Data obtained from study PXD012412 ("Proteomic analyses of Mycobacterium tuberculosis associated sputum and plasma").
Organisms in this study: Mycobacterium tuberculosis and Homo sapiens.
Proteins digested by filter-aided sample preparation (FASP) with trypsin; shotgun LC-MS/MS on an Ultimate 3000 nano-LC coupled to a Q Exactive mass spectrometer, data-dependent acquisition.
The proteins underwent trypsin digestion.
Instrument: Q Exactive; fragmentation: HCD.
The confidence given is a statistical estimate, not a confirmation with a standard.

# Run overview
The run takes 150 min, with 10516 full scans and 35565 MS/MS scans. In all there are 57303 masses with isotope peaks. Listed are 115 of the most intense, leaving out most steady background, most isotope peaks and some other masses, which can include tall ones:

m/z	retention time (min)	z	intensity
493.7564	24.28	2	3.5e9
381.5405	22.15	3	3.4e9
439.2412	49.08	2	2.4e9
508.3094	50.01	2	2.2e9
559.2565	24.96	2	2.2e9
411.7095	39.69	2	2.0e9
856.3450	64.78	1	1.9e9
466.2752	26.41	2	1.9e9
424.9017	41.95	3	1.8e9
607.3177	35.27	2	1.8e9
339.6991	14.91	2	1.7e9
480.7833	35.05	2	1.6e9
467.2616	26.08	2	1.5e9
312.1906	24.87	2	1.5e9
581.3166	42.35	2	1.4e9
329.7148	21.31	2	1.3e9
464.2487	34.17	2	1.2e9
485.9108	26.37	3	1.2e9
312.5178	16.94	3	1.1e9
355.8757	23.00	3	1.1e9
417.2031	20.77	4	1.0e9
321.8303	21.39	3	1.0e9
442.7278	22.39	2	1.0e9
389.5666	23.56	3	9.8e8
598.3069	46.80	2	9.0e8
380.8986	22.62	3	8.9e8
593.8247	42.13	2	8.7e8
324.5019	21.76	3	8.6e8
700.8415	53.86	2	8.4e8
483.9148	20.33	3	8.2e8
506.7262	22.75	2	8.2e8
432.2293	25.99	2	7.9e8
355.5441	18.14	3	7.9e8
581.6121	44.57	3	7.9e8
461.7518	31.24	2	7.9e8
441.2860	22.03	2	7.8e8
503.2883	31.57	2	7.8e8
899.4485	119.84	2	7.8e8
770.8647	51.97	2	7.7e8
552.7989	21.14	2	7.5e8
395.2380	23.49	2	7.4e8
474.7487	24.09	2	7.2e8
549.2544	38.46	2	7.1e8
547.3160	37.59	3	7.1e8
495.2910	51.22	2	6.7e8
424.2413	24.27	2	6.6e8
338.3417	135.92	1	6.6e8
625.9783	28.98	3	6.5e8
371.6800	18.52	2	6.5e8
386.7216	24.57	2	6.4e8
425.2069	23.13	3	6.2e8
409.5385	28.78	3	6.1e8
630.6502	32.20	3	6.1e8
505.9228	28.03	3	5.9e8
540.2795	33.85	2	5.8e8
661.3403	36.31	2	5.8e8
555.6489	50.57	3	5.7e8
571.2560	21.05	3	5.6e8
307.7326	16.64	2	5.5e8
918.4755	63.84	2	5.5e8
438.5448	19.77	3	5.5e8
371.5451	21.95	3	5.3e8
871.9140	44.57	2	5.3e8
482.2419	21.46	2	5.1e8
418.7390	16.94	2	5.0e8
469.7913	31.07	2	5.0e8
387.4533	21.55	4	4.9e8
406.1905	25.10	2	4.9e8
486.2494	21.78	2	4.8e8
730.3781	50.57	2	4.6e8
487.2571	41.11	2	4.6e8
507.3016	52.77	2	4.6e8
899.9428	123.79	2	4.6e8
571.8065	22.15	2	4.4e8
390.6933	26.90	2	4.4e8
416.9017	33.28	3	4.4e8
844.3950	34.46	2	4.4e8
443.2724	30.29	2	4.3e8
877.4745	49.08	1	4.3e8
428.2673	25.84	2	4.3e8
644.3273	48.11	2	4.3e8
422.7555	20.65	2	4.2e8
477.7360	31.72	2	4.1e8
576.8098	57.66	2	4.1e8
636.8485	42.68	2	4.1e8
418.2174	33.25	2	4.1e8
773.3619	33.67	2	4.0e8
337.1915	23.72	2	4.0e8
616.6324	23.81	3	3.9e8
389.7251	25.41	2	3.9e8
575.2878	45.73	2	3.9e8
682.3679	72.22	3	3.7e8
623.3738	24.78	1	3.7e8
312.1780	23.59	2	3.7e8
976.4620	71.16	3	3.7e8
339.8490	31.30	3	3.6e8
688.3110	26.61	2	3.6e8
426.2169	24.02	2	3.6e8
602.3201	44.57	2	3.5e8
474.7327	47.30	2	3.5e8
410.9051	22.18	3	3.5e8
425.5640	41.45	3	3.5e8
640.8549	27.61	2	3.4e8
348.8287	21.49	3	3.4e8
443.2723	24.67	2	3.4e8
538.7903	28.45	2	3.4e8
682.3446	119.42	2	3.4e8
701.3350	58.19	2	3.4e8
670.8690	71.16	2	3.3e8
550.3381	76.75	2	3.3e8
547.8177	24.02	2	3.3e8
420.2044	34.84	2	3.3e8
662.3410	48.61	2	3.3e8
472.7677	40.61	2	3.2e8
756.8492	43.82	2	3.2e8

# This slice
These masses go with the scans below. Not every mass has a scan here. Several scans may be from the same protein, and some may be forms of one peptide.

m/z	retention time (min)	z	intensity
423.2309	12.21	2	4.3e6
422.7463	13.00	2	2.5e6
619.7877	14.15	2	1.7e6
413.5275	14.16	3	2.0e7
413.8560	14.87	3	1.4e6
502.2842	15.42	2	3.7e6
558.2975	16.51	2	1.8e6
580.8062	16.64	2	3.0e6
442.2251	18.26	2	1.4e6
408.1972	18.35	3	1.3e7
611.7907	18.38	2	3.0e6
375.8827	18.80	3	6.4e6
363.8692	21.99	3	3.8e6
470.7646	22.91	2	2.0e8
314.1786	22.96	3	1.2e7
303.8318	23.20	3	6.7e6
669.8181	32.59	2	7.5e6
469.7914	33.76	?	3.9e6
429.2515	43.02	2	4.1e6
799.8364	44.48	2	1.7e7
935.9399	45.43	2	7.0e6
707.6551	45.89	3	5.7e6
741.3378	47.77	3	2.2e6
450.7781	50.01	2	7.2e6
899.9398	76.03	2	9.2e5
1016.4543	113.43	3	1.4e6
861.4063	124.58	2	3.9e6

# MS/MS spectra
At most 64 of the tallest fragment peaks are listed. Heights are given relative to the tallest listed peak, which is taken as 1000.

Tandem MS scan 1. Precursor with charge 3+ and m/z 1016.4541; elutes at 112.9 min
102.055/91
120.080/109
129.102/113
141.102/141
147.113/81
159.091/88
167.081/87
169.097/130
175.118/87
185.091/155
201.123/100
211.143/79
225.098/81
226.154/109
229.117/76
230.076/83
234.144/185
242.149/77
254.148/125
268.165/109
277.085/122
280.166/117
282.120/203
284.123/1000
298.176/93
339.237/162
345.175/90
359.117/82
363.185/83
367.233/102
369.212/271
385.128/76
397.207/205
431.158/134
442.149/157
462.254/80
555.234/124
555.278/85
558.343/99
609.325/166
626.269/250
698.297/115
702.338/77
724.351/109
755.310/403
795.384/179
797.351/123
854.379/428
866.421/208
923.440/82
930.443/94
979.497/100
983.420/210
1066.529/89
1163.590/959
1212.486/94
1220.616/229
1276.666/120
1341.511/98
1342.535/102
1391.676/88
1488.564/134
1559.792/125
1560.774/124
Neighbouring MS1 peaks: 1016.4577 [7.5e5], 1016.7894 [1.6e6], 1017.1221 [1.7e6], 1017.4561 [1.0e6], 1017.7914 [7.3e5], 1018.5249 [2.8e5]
Explained peaks:
102.055 imm E
120.080 imm F
129.102 y1-H2O
141.102 internal PA-CO
147.113 y1
167.081 internal PS-H2O
169.097 internal PA
185.091 internal PS
201.123 internal SL
211.143 internal LP
229.117 internal EV
230.076 internal ND
234.144 y2
277.085 internal EM(ox)
280.166 internal LPS-H2O
282.120 b2
284.123 internal PAD
298.176 internal LPS
345.175 y3-H2O
359.117 internal END
363.185 y3
369.212 internal PSLA
397.207 internal PADL
431.158 internal M(ox)PAD
442.149 b3
462.254 y4
555.234 b4
555.278 internal PSLAAD
609.325 y5
626.269 b5
724.351 y6
755.310 b6
795.384 y7
854.379 b7
866.421 y8
979.497 y9
983.420 b8
1066.529 y10
1163.590 y11
1212.486 b10
1276.666 y12
1488.564 b12
1559.792 y15
Putative peptide: (cam)-SHC(cam)IAEVENDEM(ox)PADLPSLAADFVESK [50%]; alternatively SH(cam)C(cam)IAEVENDEM(ox)PADLPSLAADFVESK [25%]
The site of the modification is ambiguous.
Source protein: Albumin (ALB, P02768), if the peptide is right

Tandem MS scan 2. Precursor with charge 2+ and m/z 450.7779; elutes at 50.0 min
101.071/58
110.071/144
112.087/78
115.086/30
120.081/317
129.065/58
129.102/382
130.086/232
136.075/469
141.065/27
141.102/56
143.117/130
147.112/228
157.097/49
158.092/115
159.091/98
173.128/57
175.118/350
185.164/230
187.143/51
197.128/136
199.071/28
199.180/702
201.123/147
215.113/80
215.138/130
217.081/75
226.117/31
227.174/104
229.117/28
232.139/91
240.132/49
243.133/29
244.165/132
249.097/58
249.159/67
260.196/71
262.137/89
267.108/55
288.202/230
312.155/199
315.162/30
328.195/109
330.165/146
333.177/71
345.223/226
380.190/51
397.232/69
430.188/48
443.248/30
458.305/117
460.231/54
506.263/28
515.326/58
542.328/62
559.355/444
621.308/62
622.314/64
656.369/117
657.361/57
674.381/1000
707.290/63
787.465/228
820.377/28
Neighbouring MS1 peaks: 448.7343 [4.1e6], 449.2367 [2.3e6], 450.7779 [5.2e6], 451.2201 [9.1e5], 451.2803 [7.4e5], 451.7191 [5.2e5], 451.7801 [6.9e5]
Explained peaks:
112.087 imm R-NH3
158.092 y1-NH3
175.118 y1
187.143 internal TL-CO
197.128 internal TL-H2O
199.071 internal DT-H2O
199.180 a2
201.123 internal LD-CO
215.113 y2-NH3
215.138 internal TL
217.081 internal DT
227.174 b2
229.117 internal LD
232.139 y2
312.155 internal LDT-H2O
328.195 y3-NH3
330.165 internal LDT
345.223 y3
443.248 b4
458.305 y4
542.328 y5-NH3
559.355 y5
656.369 y6-H2O
674.381 y6
787.465 y7
Putative peptide: LLDTLLGR [99%]
Source protein: Pulmonary surfactant-associated protein B (SFTPB, P07988)

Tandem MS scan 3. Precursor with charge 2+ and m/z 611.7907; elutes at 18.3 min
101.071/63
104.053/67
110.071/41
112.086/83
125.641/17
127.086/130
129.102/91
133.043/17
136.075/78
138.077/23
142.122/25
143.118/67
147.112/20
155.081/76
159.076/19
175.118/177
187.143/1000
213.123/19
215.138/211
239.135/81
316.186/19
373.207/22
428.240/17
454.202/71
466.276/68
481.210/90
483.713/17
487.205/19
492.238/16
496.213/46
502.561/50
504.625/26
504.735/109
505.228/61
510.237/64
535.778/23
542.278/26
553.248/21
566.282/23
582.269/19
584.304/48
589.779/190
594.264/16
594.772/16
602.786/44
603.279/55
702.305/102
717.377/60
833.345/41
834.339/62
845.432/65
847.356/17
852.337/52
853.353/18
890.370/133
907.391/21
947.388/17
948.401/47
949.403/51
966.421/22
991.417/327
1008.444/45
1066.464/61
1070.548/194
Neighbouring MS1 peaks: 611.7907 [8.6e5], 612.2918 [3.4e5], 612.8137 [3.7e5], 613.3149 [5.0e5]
Explained peaks:
104.053 imm M
112.086 imm R-NH3
133.043 imm C(cam)
159.076 internal TG
175.118 y1
187.143 a2
215.138 b2
316.186 b3
373.207 b4
428.240 y3-NH3
454.202 y7++
496.213 y8-NH3++
542.278 y4-NH3
602.786 precursor-H2O++
603.279 precursor-NH3++
702.305 y5-NH3
833.345 y6-NH3
890.370 y7-NH3
907.391 y7
991.417 y8-NH3
1008.444 y8
Putative peptide: TITGMC(cam)NNRR [90%]
Source protein: Myeloperoxidase (MPO, P05164)

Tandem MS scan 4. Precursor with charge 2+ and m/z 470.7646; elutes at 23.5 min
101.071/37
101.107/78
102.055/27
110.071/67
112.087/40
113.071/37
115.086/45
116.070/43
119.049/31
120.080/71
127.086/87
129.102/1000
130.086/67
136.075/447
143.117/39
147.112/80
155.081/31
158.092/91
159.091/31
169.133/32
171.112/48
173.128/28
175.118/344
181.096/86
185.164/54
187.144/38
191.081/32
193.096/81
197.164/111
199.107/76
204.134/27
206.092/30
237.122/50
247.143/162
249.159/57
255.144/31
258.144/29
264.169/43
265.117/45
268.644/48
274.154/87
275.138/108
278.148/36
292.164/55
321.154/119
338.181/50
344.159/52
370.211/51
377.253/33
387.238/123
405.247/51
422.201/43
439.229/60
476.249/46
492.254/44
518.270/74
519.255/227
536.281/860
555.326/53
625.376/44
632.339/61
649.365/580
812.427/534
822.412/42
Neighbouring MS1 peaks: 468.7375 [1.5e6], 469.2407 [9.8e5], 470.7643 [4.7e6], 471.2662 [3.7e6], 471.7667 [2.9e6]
Explained peaks:
101.107 a1
112.087 imm R-NH3
136.075 imm Y
158.092 y1-NH3
171.112 internal PT-CO
175.118 y1
181.096 internal PT-H2O
199.107 internal PT
237.122 internal TY-CO
264.169 a2
265.117 internal TY
268.644 y4++
274.154 b2-H2O
275.138 b2-NH3
292.164 b2
321.154 y2-NH3
338.181 y2
377.253 a3
387.238 b3-H2O
405.247 b3
422.201 y3-NH3
439.229 y3
518.270 y4-H2O
519.255 y4-NH3
536.281 y4
632.339 y5-NH3
649.365 y5
812.427 y6
Putative peptide: KYLPTYR [99%]
Source protein: Myeloperoxidase (MPO, P05164)

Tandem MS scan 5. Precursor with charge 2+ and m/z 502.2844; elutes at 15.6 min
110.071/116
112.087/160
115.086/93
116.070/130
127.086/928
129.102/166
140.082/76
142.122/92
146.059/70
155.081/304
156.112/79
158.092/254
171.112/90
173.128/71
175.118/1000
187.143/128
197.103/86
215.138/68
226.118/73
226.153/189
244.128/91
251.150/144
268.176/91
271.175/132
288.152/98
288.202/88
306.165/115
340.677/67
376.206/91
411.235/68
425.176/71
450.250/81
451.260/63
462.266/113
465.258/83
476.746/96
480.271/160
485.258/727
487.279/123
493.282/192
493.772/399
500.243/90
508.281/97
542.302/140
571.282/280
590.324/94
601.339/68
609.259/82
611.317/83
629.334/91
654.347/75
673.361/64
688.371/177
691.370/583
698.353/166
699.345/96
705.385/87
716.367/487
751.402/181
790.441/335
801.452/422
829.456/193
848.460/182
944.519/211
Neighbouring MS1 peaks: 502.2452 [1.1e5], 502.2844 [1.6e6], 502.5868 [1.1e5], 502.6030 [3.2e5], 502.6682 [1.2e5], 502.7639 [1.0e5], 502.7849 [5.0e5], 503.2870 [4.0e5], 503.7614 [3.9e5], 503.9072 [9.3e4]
Explained peaks:
112.087 imm R-NH3
158.092 y1-NH3
175.118 y1
271.175 y2-NH3
288.202 y2
306.165 b6-H2O++
462.266 y4
493.282 precursor-H2O++
493.772 precursor-NH3++
542.302 b5
601.339 a6
629.334 b6
688.371 a7
698.353 b7-H2O
699.345 b7-NH3
716.367 b7
790.441 y8
801.452 a8
829.456 b8
Putative peptide: (cam)-RGALSSSLR [50%]
Source protein: IQ motif and SEC7 domain-containing protein 2 (IQSEC2, Q5JU85), if the peptide is right

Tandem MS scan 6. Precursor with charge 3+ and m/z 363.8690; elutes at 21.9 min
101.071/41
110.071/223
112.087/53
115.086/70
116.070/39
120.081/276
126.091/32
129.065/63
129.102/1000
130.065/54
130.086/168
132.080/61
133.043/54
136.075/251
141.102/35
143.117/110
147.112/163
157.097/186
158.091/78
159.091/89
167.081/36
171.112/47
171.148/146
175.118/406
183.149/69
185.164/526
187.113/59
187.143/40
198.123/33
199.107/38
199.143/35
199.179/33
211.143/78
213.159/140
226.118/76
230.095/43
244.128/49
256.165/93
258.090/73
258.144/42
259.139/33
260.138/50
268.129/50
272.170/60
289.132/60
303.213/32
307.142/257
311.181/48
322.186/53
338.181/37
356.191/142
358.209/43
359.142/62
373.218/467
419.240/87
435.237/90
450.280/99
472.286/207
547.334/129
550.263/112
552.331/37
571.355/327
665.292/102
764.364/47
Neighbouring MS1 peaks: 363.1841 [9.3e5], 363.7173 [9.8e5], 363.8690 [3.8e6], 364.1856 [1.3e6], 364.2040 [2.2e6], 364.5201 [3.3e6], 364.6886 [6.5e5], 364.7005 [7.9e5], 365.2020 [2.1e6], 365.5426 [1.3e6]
Explained peaks:
129.102 y1-H2O
130.086 y1-NH3
133.043 imm C(cam)
147.112 y1
185.164 a2
213.159 b2
289.132 y2-H2O
307.142 y2
435.237 y3
550.263 y4
665.292 y5
764.364 y6
Putative peptide: IVLVDN(deam)KC(cam)K [98%]
Source protein: Immunoglobulin J chain (JCHAIN, P01591)

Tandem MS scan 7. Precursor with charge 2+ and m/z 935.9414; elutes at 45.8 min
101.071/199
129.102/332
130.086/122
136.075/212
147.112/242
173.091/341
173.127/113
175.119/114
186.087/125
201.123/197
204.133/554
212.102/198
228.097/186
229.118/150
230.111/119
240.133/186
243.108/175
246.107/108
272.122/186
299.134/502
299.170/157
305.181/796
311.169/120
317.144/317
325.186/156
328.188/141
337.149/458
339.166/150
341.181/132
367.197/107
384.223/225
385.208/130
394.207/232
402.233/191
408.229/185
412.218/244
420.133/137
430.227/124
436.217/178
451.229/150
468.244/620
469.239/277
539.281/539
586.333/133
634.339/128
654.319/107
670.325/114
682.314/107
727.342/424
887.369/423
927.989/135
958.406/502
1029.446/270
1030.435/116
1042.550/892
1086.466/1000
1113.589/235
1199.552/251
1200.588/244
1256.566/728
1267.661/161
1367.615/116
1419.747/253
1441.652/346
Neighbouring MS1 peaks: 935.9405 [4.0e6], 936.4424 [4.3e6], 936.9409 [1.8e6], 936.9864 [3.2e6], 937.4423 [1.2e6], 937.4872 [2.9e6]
Explained peaks:
101.071 imm Q
129.102 y1-H2O
130.086 y1-NH3
136.075 imm Y
147.112 y1
173.091 b2
173.127 internal SL-CO
186.087 internal GQ
201.123 internal SL
204.133 y2
212.102 b3-H2O
228.097 internal TGS-H2O
230.111 b3
243.108 internal GQG
246.107 internal TGS
299.134 b4-H2O
299.170 internal LGQ
305.181 y3
317.144 b4
402.233 a5
412.218 b5-H2O
420.133 internal AC(cam)GM
430.227 b5
468.244 y4
469.239 b6-H2O
539.281 y5
654.319 b8-H2O
670.325 y6
727.342 y7
887.369 y8
958.406 y9
1029.446 y10
1086.466 y11
1199.552 y12
1256.566 y13
1367.615 y14-NH3
1441.652 y15
Putative peptide: ATGSLGQGLGAAC(cam)GMAYTGK [99%]
Source protein: Transketolase (TKT, P29401)

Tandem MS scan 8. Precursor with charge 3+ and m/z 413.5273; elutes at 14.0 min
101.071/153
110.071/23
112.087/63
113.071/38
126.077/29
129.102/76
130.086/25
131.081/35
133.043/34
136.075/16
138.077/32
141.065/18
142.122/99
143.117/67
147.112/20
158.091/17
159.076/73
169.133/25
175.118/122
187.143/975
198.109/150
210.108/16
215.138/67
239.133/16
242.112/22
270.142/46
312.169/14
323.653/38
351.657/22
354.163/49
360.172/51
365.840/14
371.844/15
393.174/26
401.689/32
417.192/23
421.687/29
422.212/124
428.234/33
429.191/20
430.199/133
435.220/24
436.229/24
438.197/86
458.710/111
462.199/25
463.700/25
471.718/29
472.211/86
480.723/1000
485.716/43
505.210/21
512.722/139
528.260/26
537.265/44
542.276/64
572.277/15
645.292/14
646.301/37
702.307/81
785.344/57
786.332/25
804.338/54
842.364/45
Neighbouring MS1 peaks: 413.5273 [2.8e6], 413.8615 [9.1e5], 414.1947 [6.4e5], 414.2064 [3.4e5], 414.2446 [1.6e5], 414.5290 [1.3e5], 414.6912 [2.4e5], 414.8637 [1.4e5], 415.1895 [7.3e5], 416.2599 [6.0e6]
Against scan 3, this peptide measures about 15.99 Da heavier. Shared peaks include scan 3's b2 and y1. Shifted by that mass, divided by the ion's charge: that scan's y7++ to 462.199.
Explained peaks:
112.087 imm R-NH3
133.043 imm C(cam)
158.091 y1-NH3
175.118 y1
187.143 a2
215.138 b2
351.657 y5-NH3++
360.172 y5++
428.234 y3-NH3
430.199 y7-CH4SO++
462.199 y7++
480.723 y8-CH4SO++
512.722 y8++
542.276 y4-NH3
702.307 y5-NH3
Putative peptide: TITGM(ox)C(cam)NNRR [90%]
Source protein: Myeloperoxidase (MPO, P05164)

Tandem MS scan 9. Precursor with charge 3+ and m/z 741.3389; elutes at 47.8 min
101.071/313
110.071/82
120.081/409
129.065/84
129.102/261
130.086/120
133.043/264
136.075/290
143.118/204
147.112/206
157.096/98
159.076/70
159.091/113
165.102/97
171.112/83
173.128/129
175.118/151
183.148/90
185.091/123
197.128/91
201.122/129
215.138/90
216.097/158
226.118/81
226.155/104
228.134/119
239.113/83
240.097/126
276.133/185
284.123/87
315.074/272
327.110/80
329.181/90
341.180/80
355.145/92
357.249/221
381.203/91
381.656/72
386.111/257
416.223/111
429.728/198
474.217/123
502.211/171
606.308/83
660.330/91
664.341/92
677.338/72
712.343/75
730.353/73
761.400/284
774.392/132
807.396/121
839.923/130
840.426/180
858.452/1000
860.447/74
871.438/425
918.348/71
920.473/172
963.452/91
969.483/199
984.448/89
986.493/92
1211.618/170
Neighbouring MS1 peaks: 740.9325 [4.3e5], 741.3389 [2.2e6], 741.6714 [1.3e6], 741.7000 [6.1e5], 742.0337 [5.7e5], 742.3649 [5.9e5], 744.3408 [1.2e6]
Explained peaks:
101.071 imm Q
120.081 imm F
129.102 y1-H2O
130.086 y1-NH3
133.043 imm C(cam)
147.112 y1
159.076 b2
355.145 internal PPC(cam)
357.249 y3
381.203 y6++
429.728 y7++
502.211 internal PPC(cam)F
664.341 y5
712.343 internal PPC(cam)FPL
761.400 y6
858.452 y7
969.483 y8-NH3
Putative peptide: TGVNC(cam)ETSC(cam)VQQPPC(cam)FPLK [90%]
Source protein: Myeloperoxidase (MPO, P05164)

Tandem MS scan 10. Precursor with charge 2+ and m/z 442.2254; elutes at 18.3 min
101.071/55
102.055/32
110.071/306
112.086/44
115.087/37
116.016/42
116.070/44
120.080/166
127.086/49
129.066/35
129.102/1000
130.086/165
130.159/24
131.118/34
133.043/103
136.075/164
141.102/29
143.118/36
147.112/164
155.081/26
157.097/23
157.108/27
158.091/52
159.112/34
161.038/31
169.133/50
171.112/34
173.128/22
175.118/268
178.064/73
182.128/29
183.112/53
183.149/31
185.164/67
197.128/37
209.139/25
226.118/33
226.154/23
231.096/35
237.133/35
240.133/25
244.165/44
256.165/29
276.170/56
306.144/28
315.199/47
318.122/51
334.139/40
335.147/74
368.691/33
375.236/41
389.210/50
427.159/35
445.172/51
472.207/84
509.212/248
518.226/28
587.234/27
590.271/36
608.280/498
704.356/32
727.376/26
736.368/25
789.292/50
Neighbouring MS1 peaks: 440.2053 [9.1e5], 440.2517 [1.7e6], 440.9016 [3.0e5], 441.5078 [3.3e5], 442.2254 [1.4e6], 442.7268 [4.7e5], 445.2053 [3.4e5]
Explained peaks:
112.086 imm R-NH3
120.080 imm F
133.043 imm C(cam)
157.108 y1-H2O
158.091 y1-NH3
175.118 y1
276.170 b2
315.199 internal KVS
318.122 y2-NH3
335.147 y2
368.691 y6++
375.236 b3
509.212 y4
590.271 y5-H2O
608.280 y5
736.368 y6
Putative peptide: FKVSSC(cam)R [99%]
Source protein: Integrin beta-2 (ITGB2, P05107)

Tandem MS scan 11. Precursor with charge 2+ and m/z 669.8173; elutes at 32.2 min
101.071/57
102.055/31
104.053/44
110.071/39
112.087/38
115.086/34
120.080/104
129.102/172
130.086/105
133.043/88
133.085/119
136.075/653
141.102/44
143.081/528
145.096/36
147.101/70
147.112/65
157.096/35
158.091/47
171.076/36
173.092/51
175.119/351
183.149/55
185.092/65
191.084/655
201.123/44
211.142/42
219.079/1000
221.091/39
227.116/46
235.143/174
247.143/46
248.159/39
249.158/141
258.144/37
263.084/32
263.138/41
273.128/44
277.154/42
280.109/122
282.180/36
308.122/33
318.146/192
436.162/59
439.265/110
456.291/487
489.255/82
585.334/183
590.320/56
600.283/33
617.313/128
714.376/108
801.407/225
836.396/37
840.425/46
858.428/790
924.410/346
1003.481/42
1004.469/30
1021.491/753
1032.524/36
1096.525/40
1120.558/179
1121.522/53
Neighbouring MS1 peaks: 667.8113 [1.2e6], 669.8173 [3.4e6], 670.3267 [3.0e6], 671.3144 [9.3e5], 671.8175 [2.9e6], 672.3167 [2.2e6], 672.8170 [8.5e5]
Explained peaks:
102.055 imm E
104.053 imm M
112.087 imm R-NH3
136.075 imm Y
158.091 y1-NH3
175.119 y1
183.149 internal PL-CO
191.084 a2
211.142 internal PL
219.079 b2
221.091 internal YG
235.143 internal VY-CO
263.138 internal VY
282.180 internal PLA
308.122 internal YGS
318.146 b3
439.265 y4-NH3
456.291 y4
585.334 y5
714.376 y6
801.407 y7
840.425 y8-H2O
858.428 y8
1003.481 y9-H2O
1004.469 y9-NH3
1021.491 y9
1120.558 y10
Putative peptide: SMVYGSEEPLAR [99%]
Source protein: Myeloperoxidase (MPO, P05164)

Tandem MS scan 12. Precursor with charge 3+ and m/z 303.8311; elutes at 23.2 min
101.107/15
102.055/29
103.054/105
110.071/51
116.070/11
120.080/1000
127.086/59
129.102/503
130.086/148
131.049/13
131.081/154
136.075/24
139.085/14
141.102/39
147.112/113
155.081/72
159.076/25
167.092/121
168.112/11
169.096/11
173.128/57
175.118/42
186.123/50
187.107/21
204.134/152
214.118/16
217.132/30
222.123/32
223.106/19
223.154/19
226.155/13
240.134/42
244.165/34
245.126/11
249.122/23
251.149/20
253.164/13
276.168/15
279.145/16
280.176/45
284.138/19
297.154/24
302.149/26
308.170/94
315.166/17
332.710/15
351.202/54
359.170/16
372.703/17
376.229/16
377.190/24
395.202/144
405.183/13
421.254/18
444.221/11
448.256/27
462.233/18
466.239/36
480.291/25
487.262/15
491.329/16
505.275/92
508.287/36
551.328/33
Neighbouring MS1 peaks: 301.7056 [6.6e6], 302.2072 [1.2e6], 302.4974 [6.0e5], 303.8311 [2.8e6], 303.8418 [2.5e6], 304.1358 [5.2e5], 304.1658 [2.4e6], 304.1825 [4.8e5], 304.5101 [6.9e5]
Explained peaks:
101.107 imm K
102.055 imm E
120.080 imm F
127.086 internal GP-CO
129.102 y1-H2O
130.086 y1-NH3
147.112 y1
155.081 internal GP
169.096 y5+++
186.123 y2-H2O
187.107 y2-NH3
204.134 y2
217.132 internal PF-CO
223.106 b4-NH3++
245.126 internal PF
249.122 a2
297.154 internal EKG-H2O
302.149 internal GPF
315.166 internal EKG
351.202 y3
359.170 internal GPFG
372.703 y7-H2O++
444.221 b4-H2O
448.256 y4
462.233 b4
505.275 y5
Putative peptide: FEKGPFGK [99%]
Source protein: Integrin beta-2 (ITGB2, P05107)

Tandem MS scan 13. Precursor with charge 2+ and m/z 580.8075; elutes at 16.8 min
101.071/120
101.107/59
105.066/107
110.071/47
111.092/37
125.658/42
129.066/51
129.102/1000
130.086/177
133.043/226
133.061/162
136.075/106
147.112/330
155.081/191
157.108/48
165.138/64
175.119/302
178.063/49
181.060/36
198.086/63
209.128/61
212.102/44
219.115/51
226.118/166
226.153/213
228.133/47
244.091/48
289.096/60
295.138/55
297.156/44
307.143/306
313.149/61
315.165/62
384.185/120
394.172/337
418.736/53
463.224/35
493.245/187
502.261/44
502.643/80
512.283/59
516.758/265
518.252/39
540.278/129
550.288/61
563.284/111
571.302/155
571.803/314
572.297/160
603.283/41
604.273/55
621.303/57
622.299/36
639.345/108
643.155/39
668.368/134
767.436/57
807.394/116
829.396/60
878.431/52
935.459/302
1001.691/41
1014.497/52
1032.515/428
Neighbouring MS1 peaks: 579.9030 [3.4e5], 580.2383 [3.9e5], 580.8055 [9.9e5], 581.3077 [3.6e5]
Explained peaks:
101.071 a1
101.107 imm K
129.102 y1-H2O
130.086 y1-NH3
133.043 imm C(cam)
147.112 y1
226.118 b2
307.143 y2
313.149 internal PGAS
315.165 internal GASV
394.172 y3
418.736 b9-H2O++
493.245 y4
512.283 a6
540.278 b6
571.803 precursor-H2O++
572.297 precursor-NH3++
668.368 b7
767.436 b8
1014.497 b10
Putative peptide: QPGASVKVSC(cam)K [98%]
Source protein: Probable non-functional immunoglobulin heavy variable 7-81 (IGHV7-81, A0A0B4J1V7)

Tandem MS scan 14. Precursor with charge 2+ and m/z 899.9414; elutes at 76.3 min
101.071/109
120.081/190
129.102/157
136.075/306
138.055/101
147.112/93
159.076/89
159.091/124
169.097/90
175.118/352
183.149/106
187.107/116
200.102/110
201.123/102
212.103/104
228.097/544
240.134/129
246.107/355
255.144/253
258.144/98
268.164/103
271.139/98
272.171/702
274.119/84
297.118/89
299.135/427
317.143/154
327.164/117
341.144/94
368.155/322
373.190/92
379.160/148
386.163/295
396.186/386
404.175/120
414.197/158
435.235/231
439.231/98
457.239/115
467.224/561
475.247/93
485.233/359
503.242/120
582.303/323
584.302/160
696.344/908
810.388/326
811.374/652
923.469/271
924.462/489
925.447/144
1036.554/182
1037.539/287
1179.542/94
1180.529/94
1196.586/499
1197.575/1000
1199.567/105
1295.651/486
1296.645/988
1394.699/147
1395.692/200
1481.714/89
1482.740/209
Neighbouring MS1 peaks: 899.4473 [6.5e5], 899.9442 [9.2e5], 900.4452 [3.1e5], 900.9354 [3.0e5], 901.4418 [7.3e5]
Explained peaks:
120.081 imm F
136.075 imm Y
159.076 internal GT
169.097 internal SV-H2O
175.118 y1
187.107 internal SV
228.097 b3-H2O
240.134 internal ASV-H2O
246.107 b3
255.144 y2-NH3
258.144 internal ASV
272.171 y2
274.119 internal C(cam)L
299.135 b4-H2O
317.143 b4
373.190 internal VC(cam)L
386.163 b5-H2O
404.175 b5
435.235 y3
475.247 a6
485.233 b6-H2O
503.242 b6
582.303 y4
584.302 b7-H2O
696.344 y5
811.374 y6
924.462 y7
1037.539 y8
1180.529 y9-NH3
1197.575 y9
1199.567 b12-H2O
1296.645 y10
1395.692 y11
1482.740 y12
Putative peptide: SGTASVVC(cam)LLN(deam)NFYPR [95%]
Source protein: Immunoglobulin kappa light chain (P0DOX7) (or a close relative)

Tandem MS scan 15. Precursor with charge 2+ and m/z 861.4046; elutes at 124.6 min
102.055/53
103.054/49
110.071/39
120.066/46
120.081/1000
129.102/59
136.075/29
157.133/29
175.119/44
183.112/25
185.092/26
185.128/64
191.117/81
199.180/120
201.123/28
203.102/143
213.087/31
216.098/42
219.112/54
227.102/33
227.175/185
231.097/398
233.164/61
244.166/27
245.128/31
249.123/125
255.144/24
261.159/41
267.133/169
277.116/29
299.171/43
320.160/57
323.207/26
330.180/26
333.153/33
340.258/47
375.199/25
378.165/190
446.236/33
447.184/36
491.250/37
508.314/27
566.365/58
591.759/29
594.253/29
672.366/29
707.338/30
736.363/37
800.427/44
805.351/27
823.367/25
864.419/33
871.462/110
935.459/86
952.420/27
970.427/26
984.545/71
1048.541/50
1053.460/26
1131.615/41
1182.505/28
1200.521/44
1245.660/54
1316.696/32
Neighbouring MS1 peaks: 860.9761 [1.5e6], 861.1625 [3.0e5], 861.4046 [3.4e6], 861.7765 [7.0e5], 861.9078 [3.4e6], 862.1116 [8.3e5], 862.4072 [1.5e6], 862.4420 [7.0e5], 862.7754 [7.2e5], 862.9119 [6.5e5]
Explained peaks:
102.055 y1-H2O
120.066 y1
120.081 imm F
157.133 internal LA-CO
183.112 internal LS-H2O
185.128 internal LA
191.117 internal AF-CO
201.123 internal LS
203.102 a2
213.087 b2-H2O
216.098 internal NT
219.112 internal AF
231.097 b2
233.164 internal FL-CO
249.123 y2-H2O
261.159 internal FL
267.133 y2
277.116 internal EF
320.160 y3-H2O
378.165 b3
491.250 b4
707.338 b6-H2O
952.420 b8-H2O
970.427 b8
1053.460 b9-H2O
1182.505 b10-H2O
1200.521 b10
Putative peptide: TEFLSFMNTELAAFT [99%]
Source protein: Protein S100-A11 (S100A11, P31949)

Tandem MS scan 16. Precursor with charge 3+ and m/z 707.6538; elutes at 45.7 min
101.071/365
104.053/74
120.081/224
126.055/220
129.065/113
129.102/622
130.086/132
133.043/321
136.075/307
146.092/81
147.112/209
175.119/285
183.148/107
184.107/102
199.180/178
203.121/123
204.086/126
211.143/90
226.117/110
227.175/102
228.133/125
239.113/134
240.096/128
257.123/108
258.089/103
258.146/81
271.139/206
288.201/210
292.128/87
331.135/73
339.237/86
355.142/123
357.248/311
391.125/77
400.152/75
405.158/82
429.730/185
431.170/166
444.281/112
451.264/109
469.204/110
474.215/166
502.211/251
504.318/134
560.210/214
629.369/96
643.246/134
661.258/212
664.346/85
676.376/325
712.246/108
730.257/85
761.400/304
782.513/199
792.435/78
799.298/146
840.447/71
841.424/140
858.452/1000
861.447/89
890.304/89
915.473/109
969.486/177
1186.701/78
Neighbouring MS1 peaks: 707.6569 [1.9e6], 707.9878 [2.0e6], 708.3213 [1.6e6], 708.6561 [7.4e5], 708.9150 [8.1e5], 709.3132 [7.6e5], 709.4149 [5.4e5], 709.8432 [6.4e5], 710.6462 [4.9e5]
Compared with scan 9, the neutral mass is about 101.06 Da lighter. Shared peaks include scan 9's y1, y3, y5, y6, y7 and y7++.
Explained peaks:
101.071 imm Q
120.081 imm F
129.102 a2
130.086 y1-NH3
133.043 imm C(cam)
147.112 y1
183.148 internal PL-CO
211.143 internal PL
226.117 internal QP
228.133 internal VQ
257.123 internal QQ
258.089 internal PC(cam)
271.139 b3
339.237 y3-H2O
355.142 internal PPC(cam)
357.248 y3
391.125 internal C(cam)ET
405.158 internal PC(cam)F
429.730 y7++
431.170 b4
502.211 internal PPC(cam)F
504.318 y4
560.210 b5
643.246 b6-H2O
661.258 b6
664.346 y5
761.400 y6
841.424 y7-NH3
858.452 y7
890.304 b8-H2O
969.486 y8-NH3
Putative peptide: GVNC(cam)ETSC(cam)VQQPPC(cam)FPLK [99%]
Source protein: Myeloperoxidase (MPO, P05164)

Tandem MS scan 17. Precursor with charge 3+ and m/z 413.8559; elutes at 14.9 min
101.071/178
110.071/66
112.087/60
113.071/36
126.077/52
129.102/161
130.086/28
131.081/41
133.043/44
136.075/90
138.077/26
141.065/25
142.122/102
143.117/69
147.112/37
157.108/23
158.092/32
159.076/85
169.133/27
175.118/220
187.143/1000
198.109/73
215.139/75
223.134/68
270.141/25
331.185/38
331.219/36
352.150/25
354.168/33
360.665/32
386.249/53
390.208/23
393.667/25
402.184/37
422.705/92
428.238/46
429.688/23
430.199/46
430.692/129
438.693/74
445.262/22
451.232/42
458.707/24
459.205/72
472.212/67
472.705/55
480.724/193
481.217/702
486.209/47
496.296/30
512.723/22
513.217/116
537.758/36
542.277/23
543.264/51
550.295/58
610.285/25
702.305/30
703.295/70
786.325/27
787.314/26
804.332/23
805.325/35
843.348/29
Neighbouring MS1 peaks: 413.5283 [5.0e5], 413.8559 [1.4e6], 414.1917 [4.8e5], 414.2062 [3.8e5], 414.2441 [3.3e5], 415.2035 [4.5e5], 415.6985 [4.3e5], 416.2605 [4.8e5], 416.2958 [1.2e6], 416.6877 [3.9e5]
Against scan 8, the neutral mass is about 0.99 Da heavier. Recurring here: scan 8's b2 and y1. Moved by the same mass, divided by the ion's charge: scan 8's y5++ to 360.665, y8++ to 513.217.
Explained peaks:
112.087 imm R-NH3
133.043 imm C(cam)
157.108 y1-H2O
158.092 y1-NH3
175.118 y1
187.143 a2
215.139 b2
223.134 y3++
331.219 y2
352.150 y5-NH3++
360.665 y5++
428.238 y3-NH3
445.262 y3
481.217 y8-CH4SO++
513.217 y8++
542.277 y4-H2O
543.264 y4-NH3
703.295 y5-NH3
Putative peptide: TITGM(ox)C(cam)N(deam)NRR [99%]
Source protein: Myeloperoxidase (MPO, P05164)

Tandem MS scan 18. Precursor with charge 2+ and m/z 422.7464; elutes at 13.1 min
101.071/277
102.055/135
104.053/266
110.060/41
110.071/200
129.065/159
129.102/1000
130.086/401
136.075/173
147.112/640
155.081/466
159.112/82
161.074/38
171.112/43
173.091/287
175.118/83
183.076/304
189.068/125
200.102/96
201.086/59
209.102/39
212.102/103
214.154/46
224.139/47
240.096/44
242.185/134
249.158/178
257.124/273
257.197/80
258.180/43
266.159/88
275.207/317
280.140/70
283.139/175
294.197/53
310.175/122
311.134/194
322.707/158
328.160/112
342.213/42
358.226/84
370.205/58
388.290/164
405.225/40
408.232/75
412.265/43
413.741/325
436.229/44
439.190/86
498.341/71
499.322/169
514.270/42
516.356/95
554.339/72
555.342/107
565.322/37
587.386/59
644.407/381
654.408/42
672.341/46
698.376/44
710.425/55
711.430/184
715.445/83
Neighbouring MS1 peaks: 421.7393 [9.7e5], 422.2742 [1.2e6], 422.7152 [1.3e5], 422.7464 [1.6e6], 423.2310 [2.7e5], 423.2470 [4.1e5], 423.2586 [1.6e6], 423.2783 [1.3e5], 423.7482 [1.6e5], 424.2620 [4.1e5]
Explained peaks:
101.071 imm Q
102.055 a1
129.065 internal AG
129.102 y1-H2O
130.086 y1-NH3
147.112 y1
173.091 a2
183.076 b2-H2O
200.102 internal AQ
201.086 b2
240.096 b3-H2O
242.185 internal LK
257.124 internal GAQ
257.197 y2-H2O
258.180 y2-NH3
275.207 y2
294.197 y5++
311.134 b4-H2O
322.707 y6++
328.160 internal AGAQ
358.226 y7++
370.205 internal GAQL
388.290 y3
413.741 precursor-H2O++
439.190 b5-H2O
498.341 y4-H2O
499.322 y4-NH3
587.386 y5
644.407 y6
698.376 b7
715.445 y7
Putative peptide: EAGAQLKK [99%]
Source protein: Uteroglobin (SCGB1A1, P11684)

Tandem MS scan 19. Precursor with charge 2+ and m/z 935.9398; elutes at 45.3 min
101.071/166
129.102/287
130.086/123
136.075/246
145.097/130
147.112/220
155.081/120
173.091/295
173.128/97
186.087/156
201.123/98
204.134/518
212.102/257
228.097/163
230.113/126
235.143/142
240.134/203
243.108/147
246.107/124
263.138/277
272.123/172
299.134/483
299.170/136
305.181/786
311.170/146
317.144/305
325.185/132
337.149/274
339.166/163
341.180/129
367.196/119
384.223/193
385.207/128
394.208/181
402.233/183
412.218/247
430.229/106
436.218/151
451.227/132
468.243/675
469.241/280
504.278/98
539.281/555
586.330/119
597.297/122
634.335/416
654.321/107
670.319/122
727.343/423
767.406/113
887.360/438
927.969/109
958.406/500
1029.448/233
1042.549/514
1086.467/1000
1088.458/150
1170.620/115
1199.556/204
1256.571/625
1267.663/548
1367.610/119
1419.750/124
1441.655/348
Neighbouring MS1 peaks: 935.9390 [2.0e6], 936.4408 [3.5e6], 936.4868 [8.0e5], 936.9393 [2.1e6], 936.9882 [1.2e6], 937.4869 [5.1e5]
The same precursor as scan 7 and at about the same time. Recurring here: that scan's y6, y7, y9, y10, y11, y12, y13 and y15.
Explained peaks:
101.071 imm Q
129.102 y1-H2O
130.086 y1-NH3
136.075 imm Y
145.097 a2
147.112 y1
155.081 b2-H2O
173.091 b2
173.128 internal SL-CO
186.087 internal GQ
201.123 internal SL
204.134 y2
212.102 b3-H2O
228.097 internal TGS-H2O
230.113 b3
243.108 internal GQG
246.107 internal TGS
299.134 b4-H2O
299.170 internal LGQ
305.181 y3
317.144 b4
402.233 a5
412.218 b5-H2O
430.229 b5
468.243 y4
469.241 b6-H2O
539.281 y5
597.297 b7-H2O
654.321 b8-H2O
670.319 y6
727.343 y7
767.406 b9-H2O
958.406 y9
1029.448 y10
1086.467 y11
1199.556 y12
1256.571 y13
1367.610 y14-NH3
1441.655 y15
Putative peptide: ATGSLGQGLGAAC(cam)GMAYTGK [99%]
Source protein: Transketolase (TKT, P29401)

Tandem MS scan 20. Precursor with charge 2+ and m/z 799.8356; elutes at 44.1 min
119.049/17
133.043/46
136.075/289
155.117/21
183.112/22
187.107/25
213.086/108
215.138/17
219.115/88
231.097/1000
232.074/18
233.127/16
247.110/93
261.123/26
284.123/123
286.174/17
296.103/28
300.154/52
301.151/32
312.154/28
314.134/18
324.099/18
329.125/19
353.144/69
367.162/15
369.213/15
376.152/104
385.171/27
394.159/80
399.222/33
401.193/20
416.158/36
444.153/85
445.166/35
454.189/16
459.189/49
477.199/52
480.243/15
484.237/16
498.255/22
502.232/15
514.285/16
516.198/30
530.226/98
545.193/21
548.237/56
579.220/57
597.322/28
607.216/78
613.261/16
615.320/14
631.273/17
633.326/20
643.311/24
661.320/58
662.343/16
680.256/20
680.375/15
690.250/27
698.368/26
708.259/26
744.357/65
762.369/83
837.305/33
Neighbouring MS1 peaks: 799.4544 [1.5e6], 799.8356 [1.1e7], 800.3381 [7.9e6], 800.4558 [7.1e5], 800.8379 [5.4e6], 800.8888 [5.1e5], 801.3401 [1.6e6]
Explained peaks:
133.043 imm C(cam)
136.075 imm Y
183.112 b2-CH4SO
213.086 y2-H2O
215.138 internal LT
219.115 a2
231.097 y2
232.074 internal AC(cam)
233.127 internal YP-CO
247.110 b2
261.123 internal YP
284.123 internal PDA
286.174 internal TAL
296.103 internal C(cam)Y-CO
312.154 b3-CH4SO
314.134 internal TPD
324.099 internal C(cam)Y
376.152 b3
385.171 internal TPDA
394.159 y3
444.153 internal PDAC(cam)
459.189 b4-H2O
477.199 b4
484.237 b5-CH4SO
530.226 b5-H2O
548.237 b5
597.322 b6-CH4SO
607.216 y5-H2O
633.326 a6
643.311 b6-H2O
661.320 b6
698.368 b7-CH4SO
744.357 b7-H2O
762.369 b7
837.305 y7
Putative peptide: M(ox)VETALTPDAC(cam)YPD [99%]
Source protein: Immunoglobulin J chain (JCHAIN, P01591)

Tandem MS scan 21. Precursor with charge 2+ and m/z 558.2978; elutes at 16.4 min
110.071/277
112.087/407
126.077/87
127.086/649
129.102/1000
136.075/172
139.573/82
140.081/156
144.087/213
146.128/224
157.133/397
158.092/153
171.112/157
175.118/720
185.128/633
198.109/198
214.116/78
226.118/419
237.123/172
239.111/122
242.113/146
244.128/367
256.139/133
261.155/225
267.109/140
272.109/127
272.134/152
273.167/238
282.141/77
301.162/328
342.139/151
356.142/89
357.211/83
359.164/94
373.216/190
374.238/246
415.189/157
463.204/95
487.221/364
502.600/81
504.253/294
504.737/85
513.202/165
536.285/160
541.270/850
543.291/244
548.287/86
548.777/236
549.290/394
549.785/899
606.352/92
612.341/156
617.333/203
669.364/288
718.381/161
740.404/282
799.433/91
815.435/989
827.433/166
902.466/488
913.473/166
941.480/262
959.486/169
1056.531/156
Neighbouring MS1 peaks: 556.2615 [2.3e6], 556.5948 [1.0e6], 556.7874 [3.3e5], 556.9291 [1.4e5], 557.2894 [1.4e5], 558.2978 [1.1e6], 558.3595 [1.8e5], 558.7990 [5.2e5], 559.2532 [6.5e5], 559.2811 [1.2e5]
Explained peaks:
112.087 imm R-NH3
158.092 y1-NH3
175.118 y1
272.134 y2-NH3
273.167 a2
301.162 b2
359.164 y3-NH3
487.221 y5-NH3
504.253 y5
549.290 precursor-H2O++
549.785 precursor-NH3++
612.341 b5
617.333 y6
669.364 b6
718.381 y7
740.404 b7
815.435 y8
827.433 b8
902.466 y9
941.480 b9
Putative peptide: (cam)-RSPTLGASNR [70%]
Source protein: Myeloperoxidase (MPO, P05164), if the peptide is right

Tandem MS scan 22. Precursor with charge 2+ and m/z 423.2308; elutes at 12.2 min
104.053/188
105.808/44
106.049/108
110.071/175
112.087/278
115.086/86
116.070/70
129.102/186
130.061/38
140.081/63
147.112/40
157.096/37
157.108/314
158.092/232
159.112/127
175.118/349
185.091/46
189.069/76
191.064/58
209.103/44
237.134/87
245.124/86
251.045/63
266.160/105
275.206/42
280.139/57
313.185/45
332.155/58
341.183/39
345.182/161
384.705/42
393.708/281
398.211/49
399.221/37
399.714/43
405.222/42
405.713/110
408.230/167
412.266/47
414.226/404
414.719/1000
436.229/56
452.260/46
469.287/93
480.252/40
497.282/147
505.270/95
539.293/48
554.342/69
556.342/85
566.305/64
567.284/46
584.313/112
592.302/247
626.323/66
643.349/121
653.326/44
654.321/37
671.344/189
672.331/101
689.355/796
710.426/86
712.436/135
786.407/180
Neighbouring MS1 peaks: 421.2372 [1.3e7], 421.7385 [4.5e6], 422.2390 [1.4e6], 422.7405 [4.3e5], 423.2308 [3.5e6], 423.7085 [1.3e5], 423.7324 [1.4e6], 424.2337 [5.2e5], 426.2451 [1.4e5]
Explained peaks:
112.087 imm R-NH3
157.108 y1-H2O
158.092 y1-NH3
175.118 y1
237.134 b2-NH3
245.124 y2-NH3
332.155 y3-NH3
341.183 internal PDK
345.182 y6++
414.226 precursor-H2O++
414.719 precursor-NH3++
469.287 a4
480.252 b4-NH3
497.282 b4
566.305 b5-H2O
567.284 b5-NH3
584.313 b5
592.302 y5
643.349 a6
654.321 b6-NH3
671.344 b6
672.331 y6-NH3
689.355 y6
Putative peptide: RPDKSSR [99%]
Source protein: CASP8-associated protein 2 (CASP8AP2, Q9UKL3)

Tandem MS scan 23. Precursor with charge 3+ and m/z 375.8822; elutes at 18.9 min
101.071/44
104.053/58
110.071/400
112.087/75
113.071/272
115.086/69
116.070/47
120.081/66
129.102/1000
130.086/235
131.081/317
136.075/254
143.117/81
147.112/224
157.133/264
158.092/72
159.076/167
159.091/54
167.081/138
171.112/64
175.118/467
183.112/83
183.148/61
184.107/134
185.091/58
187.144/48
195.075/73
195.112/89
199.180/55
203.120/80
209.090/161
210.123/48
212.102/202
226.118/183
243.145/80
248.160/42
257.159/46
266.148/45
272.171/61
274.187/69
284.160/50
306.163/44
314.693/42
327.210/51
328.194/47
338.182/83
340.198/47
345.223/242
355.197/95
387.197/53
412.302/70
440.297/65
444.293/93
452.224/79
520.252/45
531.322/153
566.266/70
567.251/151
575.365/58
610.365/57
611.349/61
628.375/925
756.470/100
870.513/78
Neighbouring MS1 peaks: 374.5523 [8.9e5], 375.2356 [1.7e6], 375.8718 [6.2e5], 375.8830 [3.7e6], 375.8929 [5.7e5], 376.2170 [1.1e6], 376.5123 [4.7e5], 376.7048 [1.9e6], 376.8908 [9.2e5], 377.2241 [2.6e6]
Explained peaks:
112.087 imm R-NH3
131.081 a2
158.092 y1-NH3
159.076 b2
175.118 y1
257.159 y2-NH3
266.148 internal PSV-H2O
274.187 y2
284.160 internal PSV
314.693 y6++
327.210 y3-H2O
328.194 y3-NH3
340.198 internal PNK
345.223 y3
355.197 internal PSVA
444.293 y4
531.322 y5
610.365 y6-H2O
611.349 y6-NH3
628.375 y6
756.470 y7
870.513 y8
Putative peptide: GTPNKPSVAVR [99%]
Source protein: Kallikrein-1 (KLK1, P06870)

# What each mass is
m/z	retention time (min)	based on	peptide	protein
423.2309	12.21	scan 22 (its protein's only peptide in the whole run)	RPDKSSR	CASP8AP2 (rests on one peptide)
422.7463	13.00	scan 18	EAGAQLKK	SCGB1A1
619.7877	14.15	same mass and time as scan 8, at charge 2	TITGM(ox)C(cam)NNRR	MPO
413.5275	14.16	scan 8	TITGM(ox)C(cam)NNRR	MPO
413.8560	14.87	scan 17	TITGM(ox)C(cam)N(deam)NRR	MPO
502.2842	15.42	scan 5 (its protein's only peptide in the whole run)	(cam)-RGALSSSLR (uncertain)	IQSEC2, if the peptide is right (rests on one peptide)
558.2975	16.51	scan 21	(cam)-RSPTLGASNR (uncertain)	MPO, if the peptide is right
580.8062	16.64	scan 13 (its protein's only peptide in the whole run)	QPGASVKVSC(cam)K	IGHV7-81 (rests on one peptide)
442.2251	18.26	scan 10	FKVSSC(cam)R	ITGB2
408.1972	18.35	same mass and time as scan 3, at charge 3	TITGMC(cam)NNRR	MPO
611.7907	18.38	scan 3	TITGMC(cam)NNRR	MPO
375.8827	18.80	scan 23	GTPNKPSVAVR	KLK1
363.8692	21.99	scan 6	IVLVDN(deam)KC(cam)K	JCHAIN
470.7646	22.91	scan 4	KYLPTYR	MPO
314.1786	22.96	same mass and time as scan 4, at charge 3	KYLPTYR	MPO
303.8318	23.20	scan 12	FEKGPFGK	ITGB2
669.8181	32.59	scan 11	SMVYGSEEPLAR	MPO
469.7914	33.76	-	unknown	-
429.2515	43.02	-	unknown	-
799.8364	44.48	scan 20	M(ox)VETALTPDAC(cam)YPD	JCHAIN
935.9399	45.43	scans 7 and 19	ATGSLGQGLGAAC(cam)GMAYTGK	TKT
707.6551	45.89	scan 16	GVNC(cam)ETSC(cam)VQQPPC(cam)FPLK	MPO
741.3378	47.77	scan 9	TGVNC(cam)ETSC(cam)VQQPPC(cam)FPLK	MPO
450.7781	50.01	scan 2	LLDTLLGR	SFTPB
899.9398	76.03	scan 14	SGTASVVC(cam)LLN(deam)NFYPR	Immunoglobulin kappa light chain (P0DOX7) (or a close relative)
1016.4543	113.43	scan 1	(cam)-SHC(cam)IAEVENDEM(ox)PADLPSLAADFVESK (only a guess)	ALB, if the peptide is right
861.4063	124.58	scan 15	TEFLSFMNTELAAFT	S100A11

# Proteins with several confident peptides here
- Scans 3, 4, 8, 9, 11, 16 and 17: 5 peptides of Myeloperoxidase (MPO, P05164). These scans cover residues 175-184, 277-295, 340-351 and 474-480 of its 745 residues. Scan 21 may belong here too.
- Scans 6 and 20: 2 peptides of Immunoglobulin J chain (JCHAIN, P01591). These scans cover residues 28-36 and 146-159 of its 159 residues.
- Scans 10 and 12: 2 peptides of Integrin beta-2 (ITGB2, P05107). These scans cover residues 28-34 and 634-641 of its 769 residues.